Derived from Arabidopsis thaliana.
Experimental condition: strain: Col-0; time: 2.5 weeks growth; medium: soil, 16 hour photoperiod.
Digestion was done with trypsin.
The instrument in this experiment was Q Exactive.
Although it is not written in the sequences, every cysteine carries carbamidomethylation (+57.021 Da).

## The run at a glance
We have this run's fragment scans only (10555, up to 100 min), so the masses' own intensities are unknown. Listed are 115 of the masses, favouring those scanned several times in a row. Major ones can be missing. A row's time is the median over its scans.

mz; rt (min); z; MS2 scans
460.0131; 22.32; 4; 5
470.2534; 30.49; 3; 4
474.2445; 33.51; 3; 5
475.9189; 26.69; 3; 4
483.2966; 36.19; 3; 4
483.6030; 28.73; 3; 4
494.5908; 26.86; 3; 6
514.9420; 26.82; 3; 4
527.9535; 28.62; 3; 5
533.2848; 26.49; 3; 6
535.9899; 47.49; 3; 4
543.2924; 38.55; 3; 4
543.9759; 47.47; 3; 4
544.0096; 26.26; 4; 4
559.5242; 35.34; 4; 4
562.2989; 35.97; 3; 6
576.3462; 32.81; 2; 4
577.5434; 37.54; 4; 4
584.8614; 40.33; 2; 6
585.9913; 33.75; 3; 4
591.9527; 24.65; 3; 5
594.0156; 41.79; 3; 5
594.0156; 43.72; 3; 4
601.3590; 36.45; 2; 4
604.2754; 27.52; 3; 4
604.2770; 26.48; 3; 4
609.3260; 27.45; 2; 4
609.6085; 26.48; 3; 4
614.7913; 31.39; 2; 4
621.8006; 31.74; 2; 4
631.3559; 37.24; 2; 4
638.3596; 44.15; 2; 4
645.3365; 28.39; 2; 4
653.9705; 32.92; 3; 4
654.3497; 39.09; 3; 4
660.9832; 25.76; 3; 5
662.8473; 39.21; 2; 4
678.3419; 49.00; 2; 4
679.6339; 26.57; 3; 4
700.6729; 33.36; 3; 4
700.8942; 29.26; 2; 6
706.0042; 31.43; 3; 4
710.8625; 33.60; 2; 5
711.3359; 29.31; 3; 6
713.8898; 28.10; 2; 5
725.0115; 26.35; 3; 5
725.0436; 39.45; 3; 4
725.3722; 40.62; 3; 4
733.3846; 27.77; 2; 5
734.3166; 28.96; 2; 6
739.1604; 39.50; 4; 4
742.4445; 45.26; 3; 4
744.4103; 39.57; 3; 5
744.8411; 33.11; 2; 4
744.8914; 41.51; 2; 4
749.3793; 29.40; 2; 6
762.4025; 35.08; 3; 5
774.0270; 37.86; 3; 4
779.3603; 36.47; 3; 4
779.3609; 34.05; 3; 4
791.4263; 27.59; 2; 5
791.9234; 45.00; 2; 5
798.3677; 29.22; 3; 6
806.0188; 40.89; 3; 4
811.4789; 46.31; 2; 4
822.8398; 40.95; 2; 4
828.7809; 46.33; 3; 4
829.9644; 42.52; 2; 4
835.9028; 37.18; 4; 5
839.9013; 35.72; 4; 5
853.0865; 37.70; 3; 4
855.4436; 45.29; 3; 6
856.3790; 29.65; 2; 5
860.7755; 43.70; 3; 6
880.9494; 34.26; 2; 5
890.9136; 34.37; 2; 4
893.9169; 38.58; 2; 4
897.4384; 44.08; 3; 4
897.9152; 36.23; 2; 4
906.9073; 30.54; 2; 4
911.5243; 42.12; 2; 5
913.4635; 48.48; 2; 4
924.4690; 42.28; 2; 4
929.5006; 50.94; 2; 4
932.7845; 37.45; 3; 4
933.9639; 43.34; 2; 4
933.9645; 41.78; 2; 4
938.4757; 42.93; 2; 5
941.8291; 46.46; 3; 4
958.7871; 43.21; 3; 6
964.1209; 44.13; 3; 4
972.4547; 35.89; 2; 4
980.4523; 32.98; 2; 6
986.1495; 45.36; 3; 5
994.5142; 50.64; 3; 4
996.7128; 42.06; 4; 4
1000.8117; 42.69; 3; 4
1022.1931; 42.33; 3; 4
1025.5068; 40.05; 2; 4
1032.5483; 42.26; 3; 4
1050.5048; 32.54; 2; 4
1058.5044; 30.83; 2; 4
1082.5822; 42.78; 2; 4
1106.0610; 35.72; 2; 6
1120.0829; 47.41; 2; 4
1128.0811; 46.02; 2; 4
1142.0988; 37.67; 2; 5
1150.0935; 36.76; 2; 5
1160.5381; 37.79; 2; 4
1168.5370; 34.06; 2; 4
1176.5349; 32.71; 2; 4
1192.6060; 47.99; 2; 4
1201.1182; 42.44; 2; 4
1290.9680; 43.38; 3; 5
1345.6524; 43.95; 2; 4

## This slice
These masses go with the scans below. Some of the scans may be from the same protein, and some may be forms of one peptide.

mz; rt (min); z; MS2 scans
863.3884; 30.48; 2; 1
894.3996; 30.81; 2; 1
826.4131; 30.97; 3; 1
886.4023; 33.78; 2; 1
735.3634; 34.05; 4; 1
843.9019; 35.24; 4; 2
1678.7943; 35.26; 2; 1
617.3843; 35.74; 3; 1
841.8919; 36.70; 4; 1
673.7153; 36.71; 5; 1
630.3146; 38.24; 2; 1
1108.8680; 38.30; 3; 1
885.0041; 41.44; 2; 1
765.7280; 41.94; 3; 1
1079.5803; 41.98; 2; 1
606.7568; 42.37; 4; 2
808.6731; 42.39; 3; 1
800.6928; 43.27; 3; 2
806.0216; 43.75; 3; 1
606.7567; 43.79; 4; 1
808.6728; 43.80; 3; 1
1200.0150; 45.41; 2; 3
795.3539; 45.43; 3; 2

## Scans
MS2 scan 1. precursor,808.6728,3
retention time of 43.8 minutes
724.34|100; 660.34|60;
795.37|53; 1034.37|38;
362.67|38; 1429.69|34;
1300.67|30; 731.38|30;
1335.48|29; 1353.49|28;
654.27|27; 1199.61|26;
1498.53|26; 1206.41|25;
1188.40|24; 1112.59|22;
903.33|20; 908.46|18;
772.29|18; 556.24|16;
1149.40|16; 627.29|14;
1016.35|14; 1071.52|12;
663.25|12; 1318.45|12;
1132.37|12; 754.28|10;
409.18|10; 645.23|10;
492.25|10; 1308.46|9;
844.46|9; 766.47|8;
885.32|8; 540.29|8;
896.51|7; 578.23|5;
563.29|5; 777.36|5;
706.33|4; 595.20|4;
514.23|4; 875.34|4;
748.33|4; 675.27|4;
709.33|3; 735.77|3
Proposed sequence: QYNLDNMMDGFYIAPAFM[+15.9949]DK plus an aluminium ion in place of three protons (+23.958 Da), site not determined 90%
Source protein: Ribulose bisphosphate carboxylase/oxygenase activase, chloroplastic (RCA, P10896)
Interpreted peaks: 362.67 y6++; 409.18 y3+; 492.25 y4-CH4SO+; 556.24 y4+; 563.29 y5-CH4SO+; 578.23 internal-PAFM[+15.9949]D; 627.29 y5+; 660.34 y6-CH4SO+; 706.33 y6-H2O+; 724.34 y6+; 731.38 y7-CH4SO+; 754.28 b6-H2O+; 772.29 b6+; 777.36 y7-H2O+; 795.37 y7+; 844.46 y8-CH4SO+; 875.34 a7+; 885.32 b7-H2O+; 903.33 b7+; 908.46 y8+; 1016.35 b8-H2O+; 1034.37 b8+; 1071.52 y9+; 1132.37 b9-NH3+; 1149.40 b9+; 1188.40 b10-H2O+; 1206.41 b10+; 1335.48 b11-H2O+; 1353.49 b11+; 1498.53 b12-H2O+

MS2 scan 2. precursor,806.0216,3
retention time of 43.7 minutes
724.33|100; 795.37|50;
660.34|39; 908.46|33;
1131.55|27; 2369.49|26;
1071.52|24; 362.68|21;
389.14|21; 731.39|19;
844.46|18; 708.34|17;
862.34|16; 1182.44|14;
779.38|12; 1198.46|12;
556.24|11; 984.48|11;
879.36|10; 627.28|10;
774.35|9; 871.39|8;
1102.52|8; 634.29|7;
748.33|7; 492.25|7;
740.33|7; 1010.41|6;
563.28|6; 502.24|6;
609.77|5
Compared with scan 1, this peptide measures about 7.95 Da lighter. The peaks in common include scan 1's y4+, y5+, y6+, y7+, y8+ and y9+. Moved by the same mass: scan 1's b10+ to 1198.46.
Proposed sequence: QYNLDNMM[+15.9949]DGFYIAPAFM[+15.9949]DK 95%
Source protein: Ribulose bisphosphate carboxylase/oxygenase activase, chloroplastic (RCA, P10896)
Interpreted peaks: 389.14 b3-NH3+; 492.25 y4-CH4SO+; 556.24 y4+; 627.28 y5+; 634.29 b5+; 660.34 y6-CH4SO+; 724.33 y6+; 748.33 b6+; 795.37 y7+; 844.46 y8-CH4SO+; 862.34 b7-NH3+; 908.46 y8+; 1071.52 y9+; 1198.46 b10+

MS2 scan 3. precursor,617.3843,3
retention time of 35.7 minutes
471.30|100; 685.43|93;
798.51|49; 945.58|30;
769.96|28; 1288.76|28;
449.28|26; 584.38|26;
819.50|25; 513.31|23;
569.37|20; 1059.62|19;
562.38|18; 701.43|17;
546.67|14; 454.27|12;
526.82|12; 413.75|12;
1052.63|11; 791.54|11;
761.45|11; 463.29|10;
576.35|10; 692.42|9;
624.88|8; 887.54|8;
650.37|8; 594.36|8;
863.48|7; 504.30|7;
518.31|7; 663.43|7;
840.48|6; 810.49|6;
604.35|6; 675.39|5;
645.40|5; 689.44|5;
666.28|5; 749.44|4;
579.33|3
Proposed sequence: LVVHITKNFLTLPNIK 99%
Source protein: Ribulose bisphosphate carboxylase/oxygenase activase, chloroplastic (RCA, P10896)
Interpreted peaks: 454.27 y4-NH3+; 471.30 y4+; 518.31 b9-NH3++; 526.82 b9++; 546.67 y14+++; 562.38 b5+; 584.38 y5+; 594.36 y10++; 624.88 b11-H2O++; 663.43 b6+; 685.43 y6+; 701.43 y12++; 761.45 y13-NH3++; 769.96 y13++; 798.51 y7+; 810.49 y14-H2O++; 819.50 y14++; 887.54 b8-H2O+; 945.58 y8+; 1052.63 b9+; 1059.62 y9+; 1288.76 y11+

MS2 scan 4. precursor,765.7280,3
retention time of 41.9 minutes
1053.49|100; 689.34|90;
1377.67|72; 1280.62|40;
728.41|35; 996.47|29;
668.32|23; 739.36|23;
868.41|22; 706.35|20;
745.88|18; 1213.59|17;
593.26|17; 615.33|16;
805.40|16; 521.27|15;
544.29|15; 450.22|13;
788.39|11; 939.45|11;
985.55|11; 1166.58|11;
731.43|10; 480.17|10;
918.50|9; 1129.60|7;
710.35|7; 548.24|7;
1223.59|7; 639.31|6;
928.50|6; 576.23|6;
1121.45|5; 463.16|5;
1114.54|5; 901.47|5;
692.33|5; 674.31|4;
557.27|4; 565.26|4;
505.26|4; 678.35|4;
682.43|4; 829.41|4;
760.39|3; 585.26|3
Proposed sequence: NSYDLIVLPGGLGGAEAFASSEK 99%
Source protein: Protein DJ-1 homolog B (DJ1B, Q9MAH3)
Interpreted peaks: 450.22 y4+; 480.17 b4+; 505.26 internal-YDLI; 521.27 y5+; 565.26 a5+; 576.23 b5-NH3+; 593.26 b5+; 668.32 y6+; 678.35 a6+; 689.34 y15++; 706.35 b6+; 739.36 y7+; 745.88 y16++; 788.39 b7-NH3+; 805.40 b7+; 868.41 y8+; 901.47 b8-NH3+; 918.50 b8+; 939.45 y9+; 996.47 y10+; 1053.49 y11+; 1129.60 b11+; 1166.58 y12+; 1223.59 y13+; 1280.62 y14+; 1377.67 y15+

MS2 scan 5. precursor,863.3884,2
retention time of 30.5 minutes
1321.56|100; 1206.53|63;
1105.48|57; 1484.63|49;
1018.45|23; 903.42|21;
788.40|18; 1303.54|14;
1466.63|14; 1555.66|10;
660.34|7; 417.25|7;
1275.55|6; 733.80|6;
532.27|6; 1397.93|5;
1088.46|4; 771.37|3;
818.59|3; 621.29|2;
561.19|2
Proposed sequence: GLAYDTSDDQQDIT[+27.9949]R 85%
Source protein: Ribulose bisphosphate carboxylase/oxygenase activase, chloroplastic (RCA, P10896)
Interpreted peaks: 417.25 y3+; 532.27 y4+; 621.29 b6+; 660.34 y5+; 733.80 y12-H2O++; 771.37 y6-NH3+; 788.40 y6+; 903.42 y7+; 1018.45 y8+; 1088.46 y9-NH3+; 1105.48 y9+; 1206.53 y10+; 1303.54 y11-H2O+; 1321.56 y11+; 1484.63 y12+; 1555.66 y13+

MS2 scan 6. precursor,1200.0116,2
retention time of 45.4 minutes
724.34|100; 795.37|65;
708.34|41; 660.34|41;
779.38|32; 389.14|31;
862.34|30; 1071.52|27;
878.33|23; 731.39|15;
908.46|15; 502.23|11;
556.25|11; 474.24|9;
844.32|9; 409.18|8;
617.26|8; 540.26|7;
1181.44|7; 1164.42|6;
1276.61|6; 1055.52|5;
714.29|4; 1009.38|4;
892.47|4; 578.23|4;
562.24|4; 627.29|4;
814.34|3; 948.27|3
Against scan 2, this peptide measures about 17.03 Da lighter. The peaks in common include scan 2's y4+, y5+, y6+, y7+, y8+ and y9+. Shifted by that mass: scan 2's b5+ to 617.26, b10+ to 1181.44.
Proposed sequence: [-17.0265]-QYNLDNMM[+15.9949]DGFYIAPAFM[+15.9949]DK 60% or [-17.0265]-QYNLDNM[+15.9949]MDGFYIAPAFM[+15.9949]DK 35%
Source protein: Ribulose bisphosphate carboxylase/oxygenase activase, chloroplastic (RCA, P10896)
Interpreted peaks (best match): 389.14 b3+; 409.18 y3+; 474.24 a4+; 502.23 b4+; 556.25 y4+; 578.23 internal-PAFM[+15.9949]D; 617.26 b5+; 627.29 y5+; 660.34 y6-CH4SO+; 724.34 y6+; 795.37 y7+; 844.32 b7-H2O+; 862.34 b7+; 908.46 y8+; 1009.38 b8+; 1071.52 y9+; 1181.44 b10+

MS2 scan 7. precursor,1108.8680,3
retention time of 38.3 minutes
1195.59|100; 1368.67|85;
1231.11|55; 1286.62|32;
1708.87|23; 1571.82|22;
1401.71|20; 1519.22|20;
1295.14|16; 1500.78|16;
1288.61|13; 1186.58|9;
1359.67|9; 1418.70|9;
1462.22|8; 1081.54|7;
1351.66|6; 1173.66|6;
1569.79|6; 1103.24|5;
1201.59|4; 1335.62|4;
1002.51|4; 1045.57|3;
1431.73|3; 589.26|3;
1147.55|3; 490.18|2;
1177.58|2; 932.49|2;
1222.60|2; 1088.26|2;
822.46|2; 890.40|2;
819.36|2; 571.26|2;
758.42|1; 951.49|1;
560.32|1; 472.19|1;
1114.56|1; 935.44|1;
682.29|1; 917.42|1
Proposed sequence: GMVDSVFQAPMGTGTHHAVLSSYEYVSQGLR 99%
Source protein: Ribulose bisphosphate carboxylase/oxygenase activase, chloroplastic (RCA, P10896)
Interpreted peaks: 472.19 b5-H2O+; 560.32 y5+; 571.26 b6-H2O+; 589.26 b6+; 822.46 y7+; 917.42 b9-H2O+; 935.44 b9+; 951.49 y8+; 1002.51 y18++; 1081.54 y20++; 1114.56 y9+; 1186.58 y22-H2O++; 1195.59 y22++; 1201.59 y10+; 1222.60 y23-NH3++; 1231.11 y23++; 1286.62 y24-NH3++; 1288.61 y11+; 1295.14 y24++; 1359.67 y25-H2O++; 1368.67 y25++; 1401.71 y12+; 1500.78 y13+; 1519.22 b29++; 1571.82 y14+; 1708.87 y15+

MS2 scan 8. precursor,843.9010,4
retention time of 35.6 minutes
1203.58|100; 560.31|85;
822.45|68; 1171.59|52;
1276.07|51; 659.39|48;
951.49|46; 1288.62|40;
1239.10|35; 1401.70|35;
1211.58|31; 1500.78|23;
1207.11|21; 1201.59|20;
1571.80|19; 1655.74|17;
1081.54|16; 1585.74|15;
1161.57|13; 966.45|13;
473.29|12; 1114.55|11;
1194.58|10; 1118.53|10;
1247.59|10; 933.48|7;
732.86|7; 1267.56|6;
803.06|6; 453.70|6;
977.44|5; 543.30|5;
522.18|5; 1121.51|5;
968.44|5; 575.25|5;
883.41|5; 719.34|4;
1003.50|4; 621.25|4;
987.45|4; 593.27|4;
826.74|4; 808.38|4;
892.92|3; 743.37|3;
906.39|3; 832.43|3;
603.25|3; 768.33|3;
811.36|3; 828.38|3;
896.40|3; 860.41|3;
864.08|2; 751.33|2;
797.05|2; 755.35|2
Compared with scan 7, this peptide measures about 47.99 Da heavier. Shared peaks include that scan's y8+, y9+, y10+, y11+, y12+, y13+, y14+ and y20++.
Proposed sequence: GM[+31.9898]VDSVFQAPM[+15.9949]GTGTHHAVLSSYEYVSQGLR 70% or GM[+31.9898]VDSVFQAP[+15.9949]MGTGTHHAVLSSYEYVSQGLR 10%
Source protein: Ribulose bisphosphate carboxylase/oxygenase activase, chloroplastic (RCA, P10896), if the peptide is right
Interpreted peaks (best match): 473.29 y4+; 522.18 b5+; 543.30 y5-NH3+; 560.31 y5+; 603.25 b6-H2O+; 621.25 b6+; 659.39 y6+; 768.33 b7+; 822.45 y7+; 896.40 b8+; 933.48 y8-H2O+; 951.49 y8+; 977.44 b19-H2O++; 1081.54 y20++; 1114.55 y9+; 1121.51 b22-NH3++; 1171.59 y22-CH4SO++; 1194.58 y22-H2O++; 1201.59 y10+; 1203.58 y22++; 1207.11 y23-CH4SO++; 1239.10 y23++; 1267.56 b24-NH3++; 1276.07 b24++; 1288.62 y11+; 1401.70 y12+; 1500.78 y13+; 1571.80 y14+

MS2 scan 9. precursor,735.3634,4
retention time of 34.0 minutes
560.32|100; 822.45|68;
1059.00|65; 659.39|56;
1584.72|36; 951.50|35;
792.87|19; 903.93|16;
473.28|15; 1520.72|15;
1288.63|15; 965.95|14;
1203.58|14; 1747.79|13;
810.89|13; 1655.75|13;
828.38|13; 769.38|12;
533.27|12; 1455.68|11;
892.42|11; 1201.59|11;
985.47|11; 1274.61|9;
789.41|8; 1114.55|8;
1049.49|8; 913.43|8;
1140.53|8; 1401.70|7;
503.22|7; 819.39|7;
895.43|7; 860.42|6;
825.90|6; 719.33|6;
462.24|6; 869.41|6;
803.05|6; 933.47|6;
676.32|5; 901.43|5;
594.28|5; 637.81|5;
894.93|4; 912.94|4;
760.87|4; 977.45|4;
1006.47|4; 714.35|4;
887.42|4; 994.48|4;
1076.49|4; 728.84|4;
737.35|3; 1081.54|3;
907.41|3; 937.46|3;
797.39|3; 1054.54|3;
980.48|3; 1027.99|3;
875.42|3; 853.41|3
Relative to scan 7, the neutral mass is about 386.16 Da lighter. Recurring here: that scan's y5+, y7+, y8+, y9+, y10+, y11+, y12+ and y20++.
Proposed sequence: SVFQAPM[+15.9949]GTGTHHAVLSSYEYVSQGLR 60% or SVFQAPMGTGTH[+15.9949]HAVLSSYEYVSQGLR 10% or SVFQAPMGTGTHH[+15.9949]AVLSSYEYVSQGLR 10% or SVFQAP[+15.9949]MGTGTHHAVLSSYEYVSQGLR 5%
Source protein: Ribulose bisphosphate carboxylase/oxygenase activase, chloroplastic (RCA, P10896)
Interpreted peaks (best match): 462.24 b4+; 473.28 y4+; 533.27 b5+; 560.32 y5+; 659.39 y6+; 760.87 b15-NH3++; 769.38 b15++; 822.45 y7+; 825.90 b16++; 860.42 b17-H2O++; 869.41 b17++; 903.93 b18-H2O++; 912.94 b18++; 933.47 y8-H2O+; 951.50 y8+; 985.47 b19-H2O++; 994.48 b19++; 1059.00 b20++; 1076.49 b11-NH3+; 1081.54 y20++; 1114.55 y9+; 1140.53 b21++; 1201.59 y10+; 1203.58 y22++; 1288.63 y11+; 1401.70 y12+; 1520.72 b15-NH3+

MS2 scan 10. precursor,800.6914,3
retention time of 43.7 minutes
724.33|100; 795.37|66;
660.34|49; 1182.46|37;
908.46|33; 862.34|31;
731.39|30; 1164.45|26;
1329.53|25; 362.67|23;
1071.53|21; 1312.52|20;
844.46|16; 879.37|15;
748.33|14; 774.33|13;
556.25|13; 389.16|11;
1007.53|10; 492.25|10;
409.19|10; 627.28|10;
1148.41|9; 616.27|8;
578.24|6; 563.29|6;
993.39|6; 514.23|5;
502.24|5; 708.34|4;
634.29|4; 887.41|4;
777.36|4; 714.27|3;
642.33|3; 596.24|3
Against scan 2, the neutral mass is about 15.99 Da lighter. Recurring here: that scan's b5+, b6+, y4+, y5+, y6+, y7+, y8+ and y9+. Shifted by that mass: that scan's b10+ to 1182.46.
Proposed sequence: QYNLDNMMDGFYIAPAFM[+15.9949]DK 99%
Source protein: Ribulose bisphosphate carboxylase/oxygenase activase, chloroplastic (RCA, P10896)
Interpreted peaks: 362.67 y6++; 556.25 y4+; 616.27 b5-H2O+; 627.28 y5+; 634.29 b5+; 660.34 y6-CH4SO+; 724.33 y6+; 748.33 b6+; 777.36 y7-H2O+; 795.37 y7+; 844.46 y8-CH4SO+; 862.34 b7-NH3+; 879.37 b7+; 908.46 y8+; 993.39 b8-NH3+; 1071.53 y9+; 1164.45 b10-H2O+; 1182.46 b10+; 1329.53 b11+

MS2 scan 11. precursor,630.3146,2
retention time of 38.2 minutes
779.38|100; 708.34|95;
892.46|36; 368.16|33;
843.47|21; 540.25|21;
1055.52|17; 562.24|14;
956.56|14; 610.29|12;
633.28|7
Proposed sequence: GFYIAPAFMDK 99%
Source protein: Ribulose bisphosphate carboxylase/oxygenase activase, chloroplastic (RCA, P10896)
Interpreted peaks: 368.16 b3+; 540.25 y4+; 562.24 internal-PAFMD; 708.34 y6+; 779.38 y7+; 892.46 y8+; 1055.52 y9+

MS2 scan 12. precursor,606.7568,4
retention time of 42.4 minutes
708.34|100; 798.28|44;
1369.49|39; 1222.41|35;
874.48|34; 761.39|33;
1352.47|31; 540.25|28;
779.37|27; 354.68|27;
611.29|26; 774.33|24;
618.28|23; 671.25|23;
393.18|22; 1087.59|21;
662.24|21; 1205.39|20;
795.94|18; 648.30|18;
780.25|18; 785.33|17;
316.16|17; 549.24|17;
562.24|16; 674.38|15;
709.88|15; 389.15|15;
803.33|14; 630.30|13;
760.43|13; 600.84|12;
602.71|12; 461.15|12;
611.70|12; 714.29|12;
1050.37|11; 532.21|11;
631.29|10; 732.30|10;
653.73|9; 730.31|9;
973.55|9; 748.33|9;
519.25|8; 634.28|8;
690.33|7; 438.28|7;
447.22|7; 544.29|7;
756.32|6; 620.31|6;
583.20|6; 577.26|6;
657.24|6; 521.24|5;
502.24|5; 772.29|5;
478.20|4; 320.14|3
Relative to scan 11, the neutral mass is about 1164.38 Da heavier. Shared peaks include scan 11's y4+, y6+ and y7+.
Proposed sequence: QYNLDNMM[+15.9949]DGFYIAPAFMDK with an aluminium ion in place of three protons (+23.958 Da); the site is not settled 50% or QYNLDNM[+15.9949]MDGFYIAPAFMDK plus an aluminium ion in place of three protons (+23.958 Da), site not determined 40%
Source protein: Ribulose bisphosphate carboxylase/oxygenase activase, chloroplastic (RCA, P10896)
Interpreted peaks (best match): 354.68 y6++; 389.15 b3-NH3+; 393.18 y3+; 502.24 b4-NH3+; 519.25 b4+; 540.25 y4+; 562.24 internal-PAFMD; 611.29 y5+; 690.33 y6-H2O+; 708.34 y6+; 772.29 b6+; 779.37 y7+; 1050.37 b8+; 1205.39 b10-NH3+; 1222.41 b10+; 1352.47 b11-NH3+; 1369.49 b11+

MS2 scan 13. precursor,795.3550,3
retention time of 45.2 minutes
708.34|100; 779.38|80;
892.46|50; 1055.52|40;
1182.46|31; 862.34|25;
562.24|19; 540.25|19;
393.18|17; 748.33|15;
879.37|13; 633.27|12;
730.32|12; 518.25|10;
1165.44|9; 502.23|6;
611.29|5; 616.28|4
Compared with scan 10, the neutral mass is about 16.01 Da lighter. Recurring here: that scan's b6+, b7+ and b10+. Shifted by that mass: that scan's y4+ to 540.25, y5+ to 611.29, y7+ to 779.38, y8+ to 892.46, y9+ to 1055.52.
Proposed sequence: QYNLDNMMDGFYIAPAFMDK 99%
Source protein: Ribulose bisphosphate carboxylase/oxygenase activase, chloroplastic (RCA, P10896)
Interpreted peaks: 393.18 y3+; 502.23 b4-NH3+; 540.25 y4+; 611.29 y5+; 616.28 b5-H2O+; 708.34 y6+; 730.32 b6-H2O+; 748.33 b6+; 779.38 y7+; 862.34 b7-NH3+; 879.37 b7+; 892.46 y8+; 1055.52 y9+; 1165.44 b10-NH3+; 1182.46 b10+

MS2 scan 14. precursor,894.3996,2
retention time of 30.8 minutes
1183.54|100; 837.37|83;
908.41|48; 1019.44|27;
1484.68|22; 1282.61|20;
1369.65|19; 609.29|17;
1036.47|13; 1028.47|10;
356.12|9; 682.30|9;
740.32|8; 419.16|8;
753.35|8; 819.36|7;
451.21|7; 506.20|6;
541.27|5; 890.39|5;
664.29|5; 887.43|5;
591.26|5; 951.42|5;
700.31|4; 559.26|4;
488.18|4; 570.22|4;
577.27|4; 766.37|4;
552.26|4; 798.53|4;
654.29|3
Proposed sequence: GM[+15.9949]VDSVFQAPMGTGTHH 99%
Source protein: Ribulose bisphosphate carboxylase/oxygenase activase, chloroplastic (RCA, P10896)
Interpreted peaks: 419.16 b4+; 451.21 y4+; 488.18 b5-H2O+; 506.20 b5+; 541.27 b6-CH4SO+; 552.26 y5+; 591.26 y6-H2O+; 609.29 y6+; 740.32 y7+; 819.36 y8-H2O+; 837.37 y8+; 887.43 b9-CH4SO+; 890.39 y9-H2O+; 908.41 y9+; 951.42 b9+; 1019.44 y10-NH3+; 1036.47 y10+; 1183.54 y11+; 1282.61 y12+; 1369.65 y13+; 1484.68 y14+

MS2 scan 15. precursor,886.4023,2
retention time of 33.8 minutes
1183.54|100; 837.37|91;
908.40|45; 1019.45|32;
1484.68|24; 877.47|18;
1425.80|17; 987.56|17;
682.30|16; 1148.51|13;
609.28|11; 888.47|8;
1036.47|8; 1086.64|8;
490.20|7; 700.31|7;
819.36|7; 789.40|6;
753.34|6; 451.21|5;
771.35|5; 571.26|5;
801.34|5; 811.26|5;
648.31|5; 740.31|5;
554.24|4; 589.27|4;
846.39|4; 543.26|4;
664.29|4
Compared with scan 14, this peptide measures about 15.99 Da lighter. The peaks in common include that scan's y4+, y6+, y7+, y8+, y9+, y10+, y11+ and y14+. Moved by the same mass: scan 14's b5+ to 490.20.
Proposed sequence: GMVDSVFQAPMGTGTHH 99%
Source protein: Ribulose bisphosphate carboxylase/oxygenase activase, chloroplastic (RCA, P10896)
Interpreted peaks: 451.21 y4+; 490.20 b5+; 571.26 b6-H2O+; 589.27 b6+; 609.28 y6+; 740.31 y7+; 819.36 y8-H2O+; 837.37 y8+; 846.39 b8-H2O+; 908.40 y9+; 1019.45 y10-NH3+; 1036.47 y10+; 1183.54 y11+; 1484.68 y14+

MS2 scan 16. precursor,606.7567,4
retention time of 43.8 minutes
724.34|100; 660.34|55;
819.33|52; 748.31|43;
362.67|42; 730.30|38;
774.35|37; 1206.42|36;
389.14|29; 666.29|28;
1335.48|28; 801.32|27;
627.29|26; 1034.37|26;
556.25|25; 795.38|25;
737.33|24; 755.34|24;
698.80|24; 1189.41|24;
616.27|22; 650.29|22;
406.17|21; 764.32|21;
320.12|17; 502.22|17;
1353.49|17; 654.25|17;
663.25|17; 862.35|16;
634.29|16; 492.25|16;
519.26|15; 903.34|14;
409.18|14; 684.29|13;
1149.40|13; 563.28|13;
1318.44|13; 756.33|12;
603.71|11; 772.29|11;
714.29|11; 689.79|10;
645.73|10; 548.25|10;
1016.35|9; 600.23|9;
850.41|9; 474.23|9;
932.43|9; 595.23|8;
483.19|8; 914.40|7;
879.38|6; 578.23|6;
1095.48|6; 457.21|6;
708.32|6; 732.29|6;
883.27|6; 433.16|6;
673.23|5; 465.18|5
The same neutral mass as scan 1, at another charge and at about the same time. A modification may sit on another residue here, which would move the fragments between the two sites. Shared peaks include that scan's b10+, b11+, y3+, y4+, y5+, y6+, y6++ and y7+.
Proposed sequence: QYNLDNMMDGFYIAPAFM[+15.9949]DK with an aluminium ion in place of three protons (+23.958 Da); the site is not settled 90%
Source protein: Ribulose bisphosphate carboxylase/oxygenase activase, chloroplastic (RCA, P10896)
Interpreted peaks: 362.67 y6++; 389.14 b3-NH3+; 406.17 b3+; 409.18 y3+; 457.21 internal-NLDN; 492.25 y4-CH4SO+; 502.22 b4-NH3+; 519.26 b4+; 556.25 y4+; 563.28 y5-CH4SO+; 578.23 internal-PAFM[+15.9949]D; 616.27 b5-H2O+; 627.29 y5+; 634.29 b5+; 660.34 y6-CH4SO+; 698.80 y12-H2O++; 724.34 y6+; 748.31 b6+; 764.32 y13-H2O++; 795.38 y7+; 862.35 b7-NH3+; 879.38 b7+; 1149.40 b9+; 1189.41 b10-NH3+; 1206.42 b10+; 1335.48 b11-H2O+; 1353.49 b11+

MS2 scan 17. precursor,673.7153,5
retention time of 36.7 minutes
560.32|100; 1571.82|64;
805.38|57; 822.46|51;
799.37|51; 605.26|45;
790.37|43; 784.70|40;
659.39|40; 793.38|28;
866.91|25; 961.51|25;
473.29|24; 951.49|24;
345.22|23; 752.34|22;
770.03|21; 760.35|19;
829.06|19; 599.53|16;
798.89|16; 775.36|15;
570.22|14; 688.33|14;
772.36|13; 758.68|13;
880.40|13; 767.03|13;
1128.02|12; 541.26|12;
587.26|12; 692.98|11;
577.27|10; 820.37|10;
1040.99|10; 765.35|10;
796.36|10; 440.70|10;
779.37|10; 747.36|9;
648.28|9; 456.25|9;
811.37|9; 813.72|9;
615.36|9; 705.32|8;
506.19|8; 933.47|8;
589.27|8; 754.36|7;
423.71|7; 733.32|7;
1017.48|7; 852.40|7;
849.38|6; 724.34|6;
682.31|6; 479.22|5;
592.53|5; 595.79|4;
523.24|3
Proposed sequence: none found

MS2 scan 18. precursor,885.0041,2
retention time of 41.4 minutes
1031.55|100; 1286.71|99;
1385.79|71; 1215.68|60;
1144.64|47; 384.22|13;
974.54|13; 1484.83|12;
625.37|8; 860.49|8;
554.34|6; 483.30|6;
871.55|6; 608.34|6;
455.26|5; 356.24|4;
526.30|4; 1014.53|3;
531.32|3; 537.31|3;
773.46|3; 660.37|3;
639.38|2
Proposed sequence: ANVVVAALGNSLEVVASR 99%
Source protein: Protein DJ-1 homolog B (DJ1B, Q9MAH3)
Interpreted peaks: 384.22 b4+; 483.30 b5+; 531.32 y5+; 537.31 b6-NH3+; 554.34 b6+; 608.34 y12++; 625.37 b7+; 660.37 y6+; 773.46 y7+; 860.49 y8+; 974.54 y9+; 1014.53 y10-NH3+; 1031.55 y10+; 1144.64 y11+; 1215.68 y12+; 1286.71 y13+; 1385.79 y14+; 1484.83 y15+

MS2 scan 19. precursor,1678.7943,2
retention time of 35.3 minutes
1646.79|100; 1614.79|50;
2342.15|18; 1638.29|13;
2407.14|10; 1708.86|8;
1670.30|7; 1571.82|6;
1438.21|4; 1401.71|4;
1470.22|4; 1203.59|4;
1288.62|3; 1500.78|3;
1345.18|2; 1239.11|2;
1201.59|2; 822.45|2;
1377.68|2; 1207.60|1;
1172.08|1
Against scan 7, the neutral mass is about 31.99 Da heavier. Recurring here: that scan's y7+, y10+, y11+, y12+, y13+, y14+ and y15+.
Proposed sequence: GM[+15.9949]VDSVFQAPM[+15.9949]GTGTHHAVLSSYEYVSQGLR 90%
Source protein: Ribulose bisphosphate carboxylase/oxygenase activase, chloroplastic (RCA, P10896)
Interpreted peaks: 822.45 y7+; 1201.59 y10+; 1203.59 y22++; 1239.11 y23++; 1288.62 y11+; 1401.71 y12+; 1500.78 y13+; 1571.82 y14+; 1646.79 precursor-CH4SO++; 1670.30 precursor-NH3++; 1708.86 y15+; 2342.15 y22-CH4SO+

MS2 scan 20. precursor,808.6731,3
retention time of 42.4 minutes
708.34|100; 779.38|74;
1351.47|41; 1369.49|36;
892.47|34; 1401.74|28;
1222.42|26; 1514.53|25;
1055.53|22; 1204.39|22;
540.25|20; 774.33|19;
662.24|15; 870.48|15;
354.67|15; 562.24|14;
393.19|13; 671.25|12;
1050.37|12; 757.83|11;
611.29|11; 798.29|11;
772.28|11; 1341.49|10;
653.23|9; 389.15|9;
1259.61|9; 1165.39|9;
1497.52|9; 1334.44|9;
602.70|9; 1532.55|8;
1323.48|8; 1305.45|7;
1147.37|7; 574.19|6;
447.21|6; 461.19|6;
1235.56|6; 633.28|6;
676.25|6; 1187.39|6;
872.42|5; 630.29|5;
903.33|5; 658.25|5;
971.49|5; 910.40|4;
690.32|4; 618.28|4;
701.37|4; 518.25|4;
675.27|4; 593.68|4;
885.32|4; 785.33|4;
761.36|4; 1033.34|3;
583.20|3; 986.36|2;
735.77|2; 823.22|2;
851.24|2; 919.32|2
Compared with scan 10, this peptide measures about 23.95 Da heavier. Moved by the same mass: scan 10's b5+ to 658.25, b6+ to 772.28, b7+ to 903.33.
Proposed sequence: QYNLDNMM[+15.9949]DGFYIAPAFMDK and an aluminium ion in place of three protons (+23.958 Da), position not fixed by the fragments 85%
Source protein: Ribulose bisphosphate carboxylase/oxygenase activase, chloroplastic (RCA, P10896)
Interpreted peaks: 354.67 y6++; 389.15 b3-NH3+; 447.21 internal-PAFM; 540.25 y4+; 562.24 internal-PAFMD; 611.29 y5+; 658.25 b5+; 690.32 y6-H2O+; 708.34 y6+; 761.36 y7-H2O+; 772.28 b6+; 779.38 y7+; 885.32 b7-H2O+; 892.47 y8+; 903.33 b7+; 1033.34 b8-NH3+; 1050.37 b8+; 1055.53 y9+; 1147.37 b9-H2O+; 1165.39 b9+; 1204.39 b10-H2O+; 1222.42 b10+; 1259.61 y11+; 1341.49 a11+; 1351.47 b11-H2O+; 1369.49 b11+; 1514.53 b12-H2O+; 1532.55 b12+

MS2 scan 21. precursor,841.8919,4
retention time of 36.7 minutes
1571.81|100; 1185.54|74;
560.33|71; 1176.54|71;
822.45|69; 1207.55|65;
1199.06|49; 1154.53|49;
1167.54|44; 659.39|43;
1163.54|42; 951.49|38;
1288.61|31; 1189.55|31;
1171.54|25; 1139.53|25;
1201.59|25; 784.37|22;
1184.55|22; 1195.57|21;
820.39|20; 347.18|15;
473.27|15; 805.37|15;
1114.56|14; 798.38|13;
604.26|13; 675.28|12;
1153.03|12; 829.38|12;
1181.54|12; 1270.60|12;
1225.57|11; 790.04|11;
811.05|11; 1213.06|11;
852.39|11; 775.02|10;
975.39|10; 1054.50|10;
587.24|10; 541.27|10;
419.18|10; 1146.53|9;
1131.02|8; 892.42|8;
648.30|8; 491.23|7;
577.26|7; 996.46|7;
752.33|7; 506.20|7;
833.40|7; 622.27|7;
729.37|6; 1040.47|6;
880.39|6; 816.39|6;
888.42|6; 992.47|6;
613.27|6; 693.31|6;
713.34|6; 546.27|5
Proposed sequence: none found

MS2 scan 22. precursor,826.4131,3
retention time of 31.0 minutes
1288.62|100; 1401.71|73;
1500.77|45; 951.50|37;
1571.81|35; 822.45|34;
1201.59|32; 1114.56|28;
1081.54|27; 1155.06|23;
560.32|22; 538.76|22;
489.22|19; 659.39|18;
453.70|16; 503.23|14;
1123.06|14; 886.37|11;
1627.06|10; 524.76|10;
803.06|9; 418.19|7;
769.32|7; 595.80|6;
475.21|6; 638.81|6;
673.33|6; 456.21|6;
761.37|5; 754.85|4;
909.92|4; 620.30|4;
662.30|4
Relative to scan 19, this peptide measures about 879.36 Da lighter. Recurring here: that scan's y7+, y10+, y11+, y12+, y13+ and y14+.
Proposed sequence: APM[+15.9949]GTGTHHAVLSSYEYVSQGLR 85%
Source protein: Ribulose bisphosphate carboxylase/oxygenase activase, chloroplastic (RCA, P10896)
Interpreted peaks: 453.70 b9++; 489.22 b10++; 538.76 b11++; 560.32 y5+; 638.81 b13++; 659.39 y6+; 673.33 b14-H2O++; 754.85 b15-H2O++; 822.45 y7+; 909.92 b17++; 951.50 y8+; 1081.54 y20++; 1114.56 y9+; 1123.06 y21-CH4SO++; 1155.06 y21++; 1201.59 y10+; 1288.62 y11+; 1401.71 y12+; 1500.77 y13+; 1571.81 y14+

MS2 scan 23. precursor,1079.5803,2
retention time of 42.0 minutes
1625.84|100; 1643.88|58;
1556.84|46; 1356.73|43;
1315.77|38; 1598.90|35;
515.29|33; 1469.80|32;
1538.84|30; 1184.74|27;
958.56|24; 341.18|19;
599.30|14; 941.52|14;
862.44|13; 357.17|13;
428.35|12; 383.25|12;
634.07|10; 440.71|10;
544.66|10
Proposed sequence: unknown

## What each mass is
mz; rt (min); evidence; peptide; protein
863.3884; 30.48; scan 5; GLAYDTSDDQQDIT[+27.9949]R; RCA
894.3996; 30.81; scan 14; GM[+15.9949]VDSVFQAPMGTGTHH; RCA
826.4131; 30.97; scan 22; APM[+15.9949]GTGTHHAVLSSYEYVSQGLR; RCA
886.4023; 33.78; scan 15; GMVDSVFQAPMGTGTHH; RCA
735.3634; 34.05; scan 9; SVFQAPM[+15.9949]GTGTHHAVLSSYEYVSQGLR (site uncertain); RCA
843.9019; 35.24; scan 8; GM[+31.9898]VDSVFQAPM[+15.9949]GTGTHHAVLSSYEYVSQGLR (uncertain); RCA, if the peptide is right
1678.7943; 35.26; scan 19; GM[+15.9949]VDSVFQAPM[+15.9949]GTGTHHAVLSSYEYVSQGLR; RCA
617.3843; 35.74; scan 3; LVVHITKNFLTLPNIK; RCA
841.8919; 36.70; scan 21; unknown; -
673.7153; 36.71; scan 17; unknown; -
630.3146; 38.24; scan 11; GFYIAPAFMDK; RCA
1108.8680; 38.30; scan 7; GMVDSVFQAPMGTGTHHAVLSSYEYVSQGLR; RCA
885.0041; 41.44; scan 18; ANVVVAALGNSLEVVASR; DJ1B
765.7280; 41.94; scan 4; NSYDLIVLPGGLGGAEAFASSEK; DJ1B
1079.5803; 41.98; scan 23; unknown; -
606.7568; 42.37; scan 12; QYNLDNMM[+15.9949]DGFYIAPAFMDK, carrying an aluminium ion in place of three protons (+23.958 Da) at an undetermined site (site uncertain); RCA
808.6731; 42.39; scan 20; QYNLDNMM[+15.9949]DGFYIAPAFMDK with an aluminium ion in place of three protons (+23.958 Da) (unlocalised); RCA
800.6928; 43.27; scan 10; QYNLDNMMDGFYIAPAFM[+15.9949]DK; RCA
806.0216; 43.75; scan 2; QYNLDNMM[+15.9949]DGFYIAPAFM[+15.9949]DK; RCA
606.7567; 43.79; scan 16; QYNLDNMMDGFYIAPAFM[+15.9949]DK plus an aluminium ion in place of three protons (+23.958 Da), site not determined; RCA
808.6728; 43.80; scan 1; QYNLDNMMDGFYIAPAFM[+15.9949]DK, carrying an aluminium ion in place of three protons (+23.958 Da) at an undetermined site; RCA
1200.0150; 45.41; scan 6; [-17.0265]-QYNLDNMM[+15.9949]DGFYIAPAFM[+15.9949]DK (site uncertain); RCA
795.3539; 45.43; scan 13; QYNLDNMMDGFYIAPAFMDK; RCA

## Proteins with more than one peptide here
- Scans 1, 2, 3, 5, 6, 7, 9, 10, 11, 12, 13, 14, 15, 16, 19, 20 and 22: 8 peptides of Ribulose bisphosphate carboxylase/oxygenase activase, chloroplastic (RCA, P10896). These scans cover residues 73-87 and 90-156 of its 474 residues. Scan 8 may belong here too.
- Scans 4 and 18: 2 peptides of Protein DJ-1 homolog B (DJ1B, Q9MAH3). These scans cover residues 285-302 and 318-340 of its 438 residues.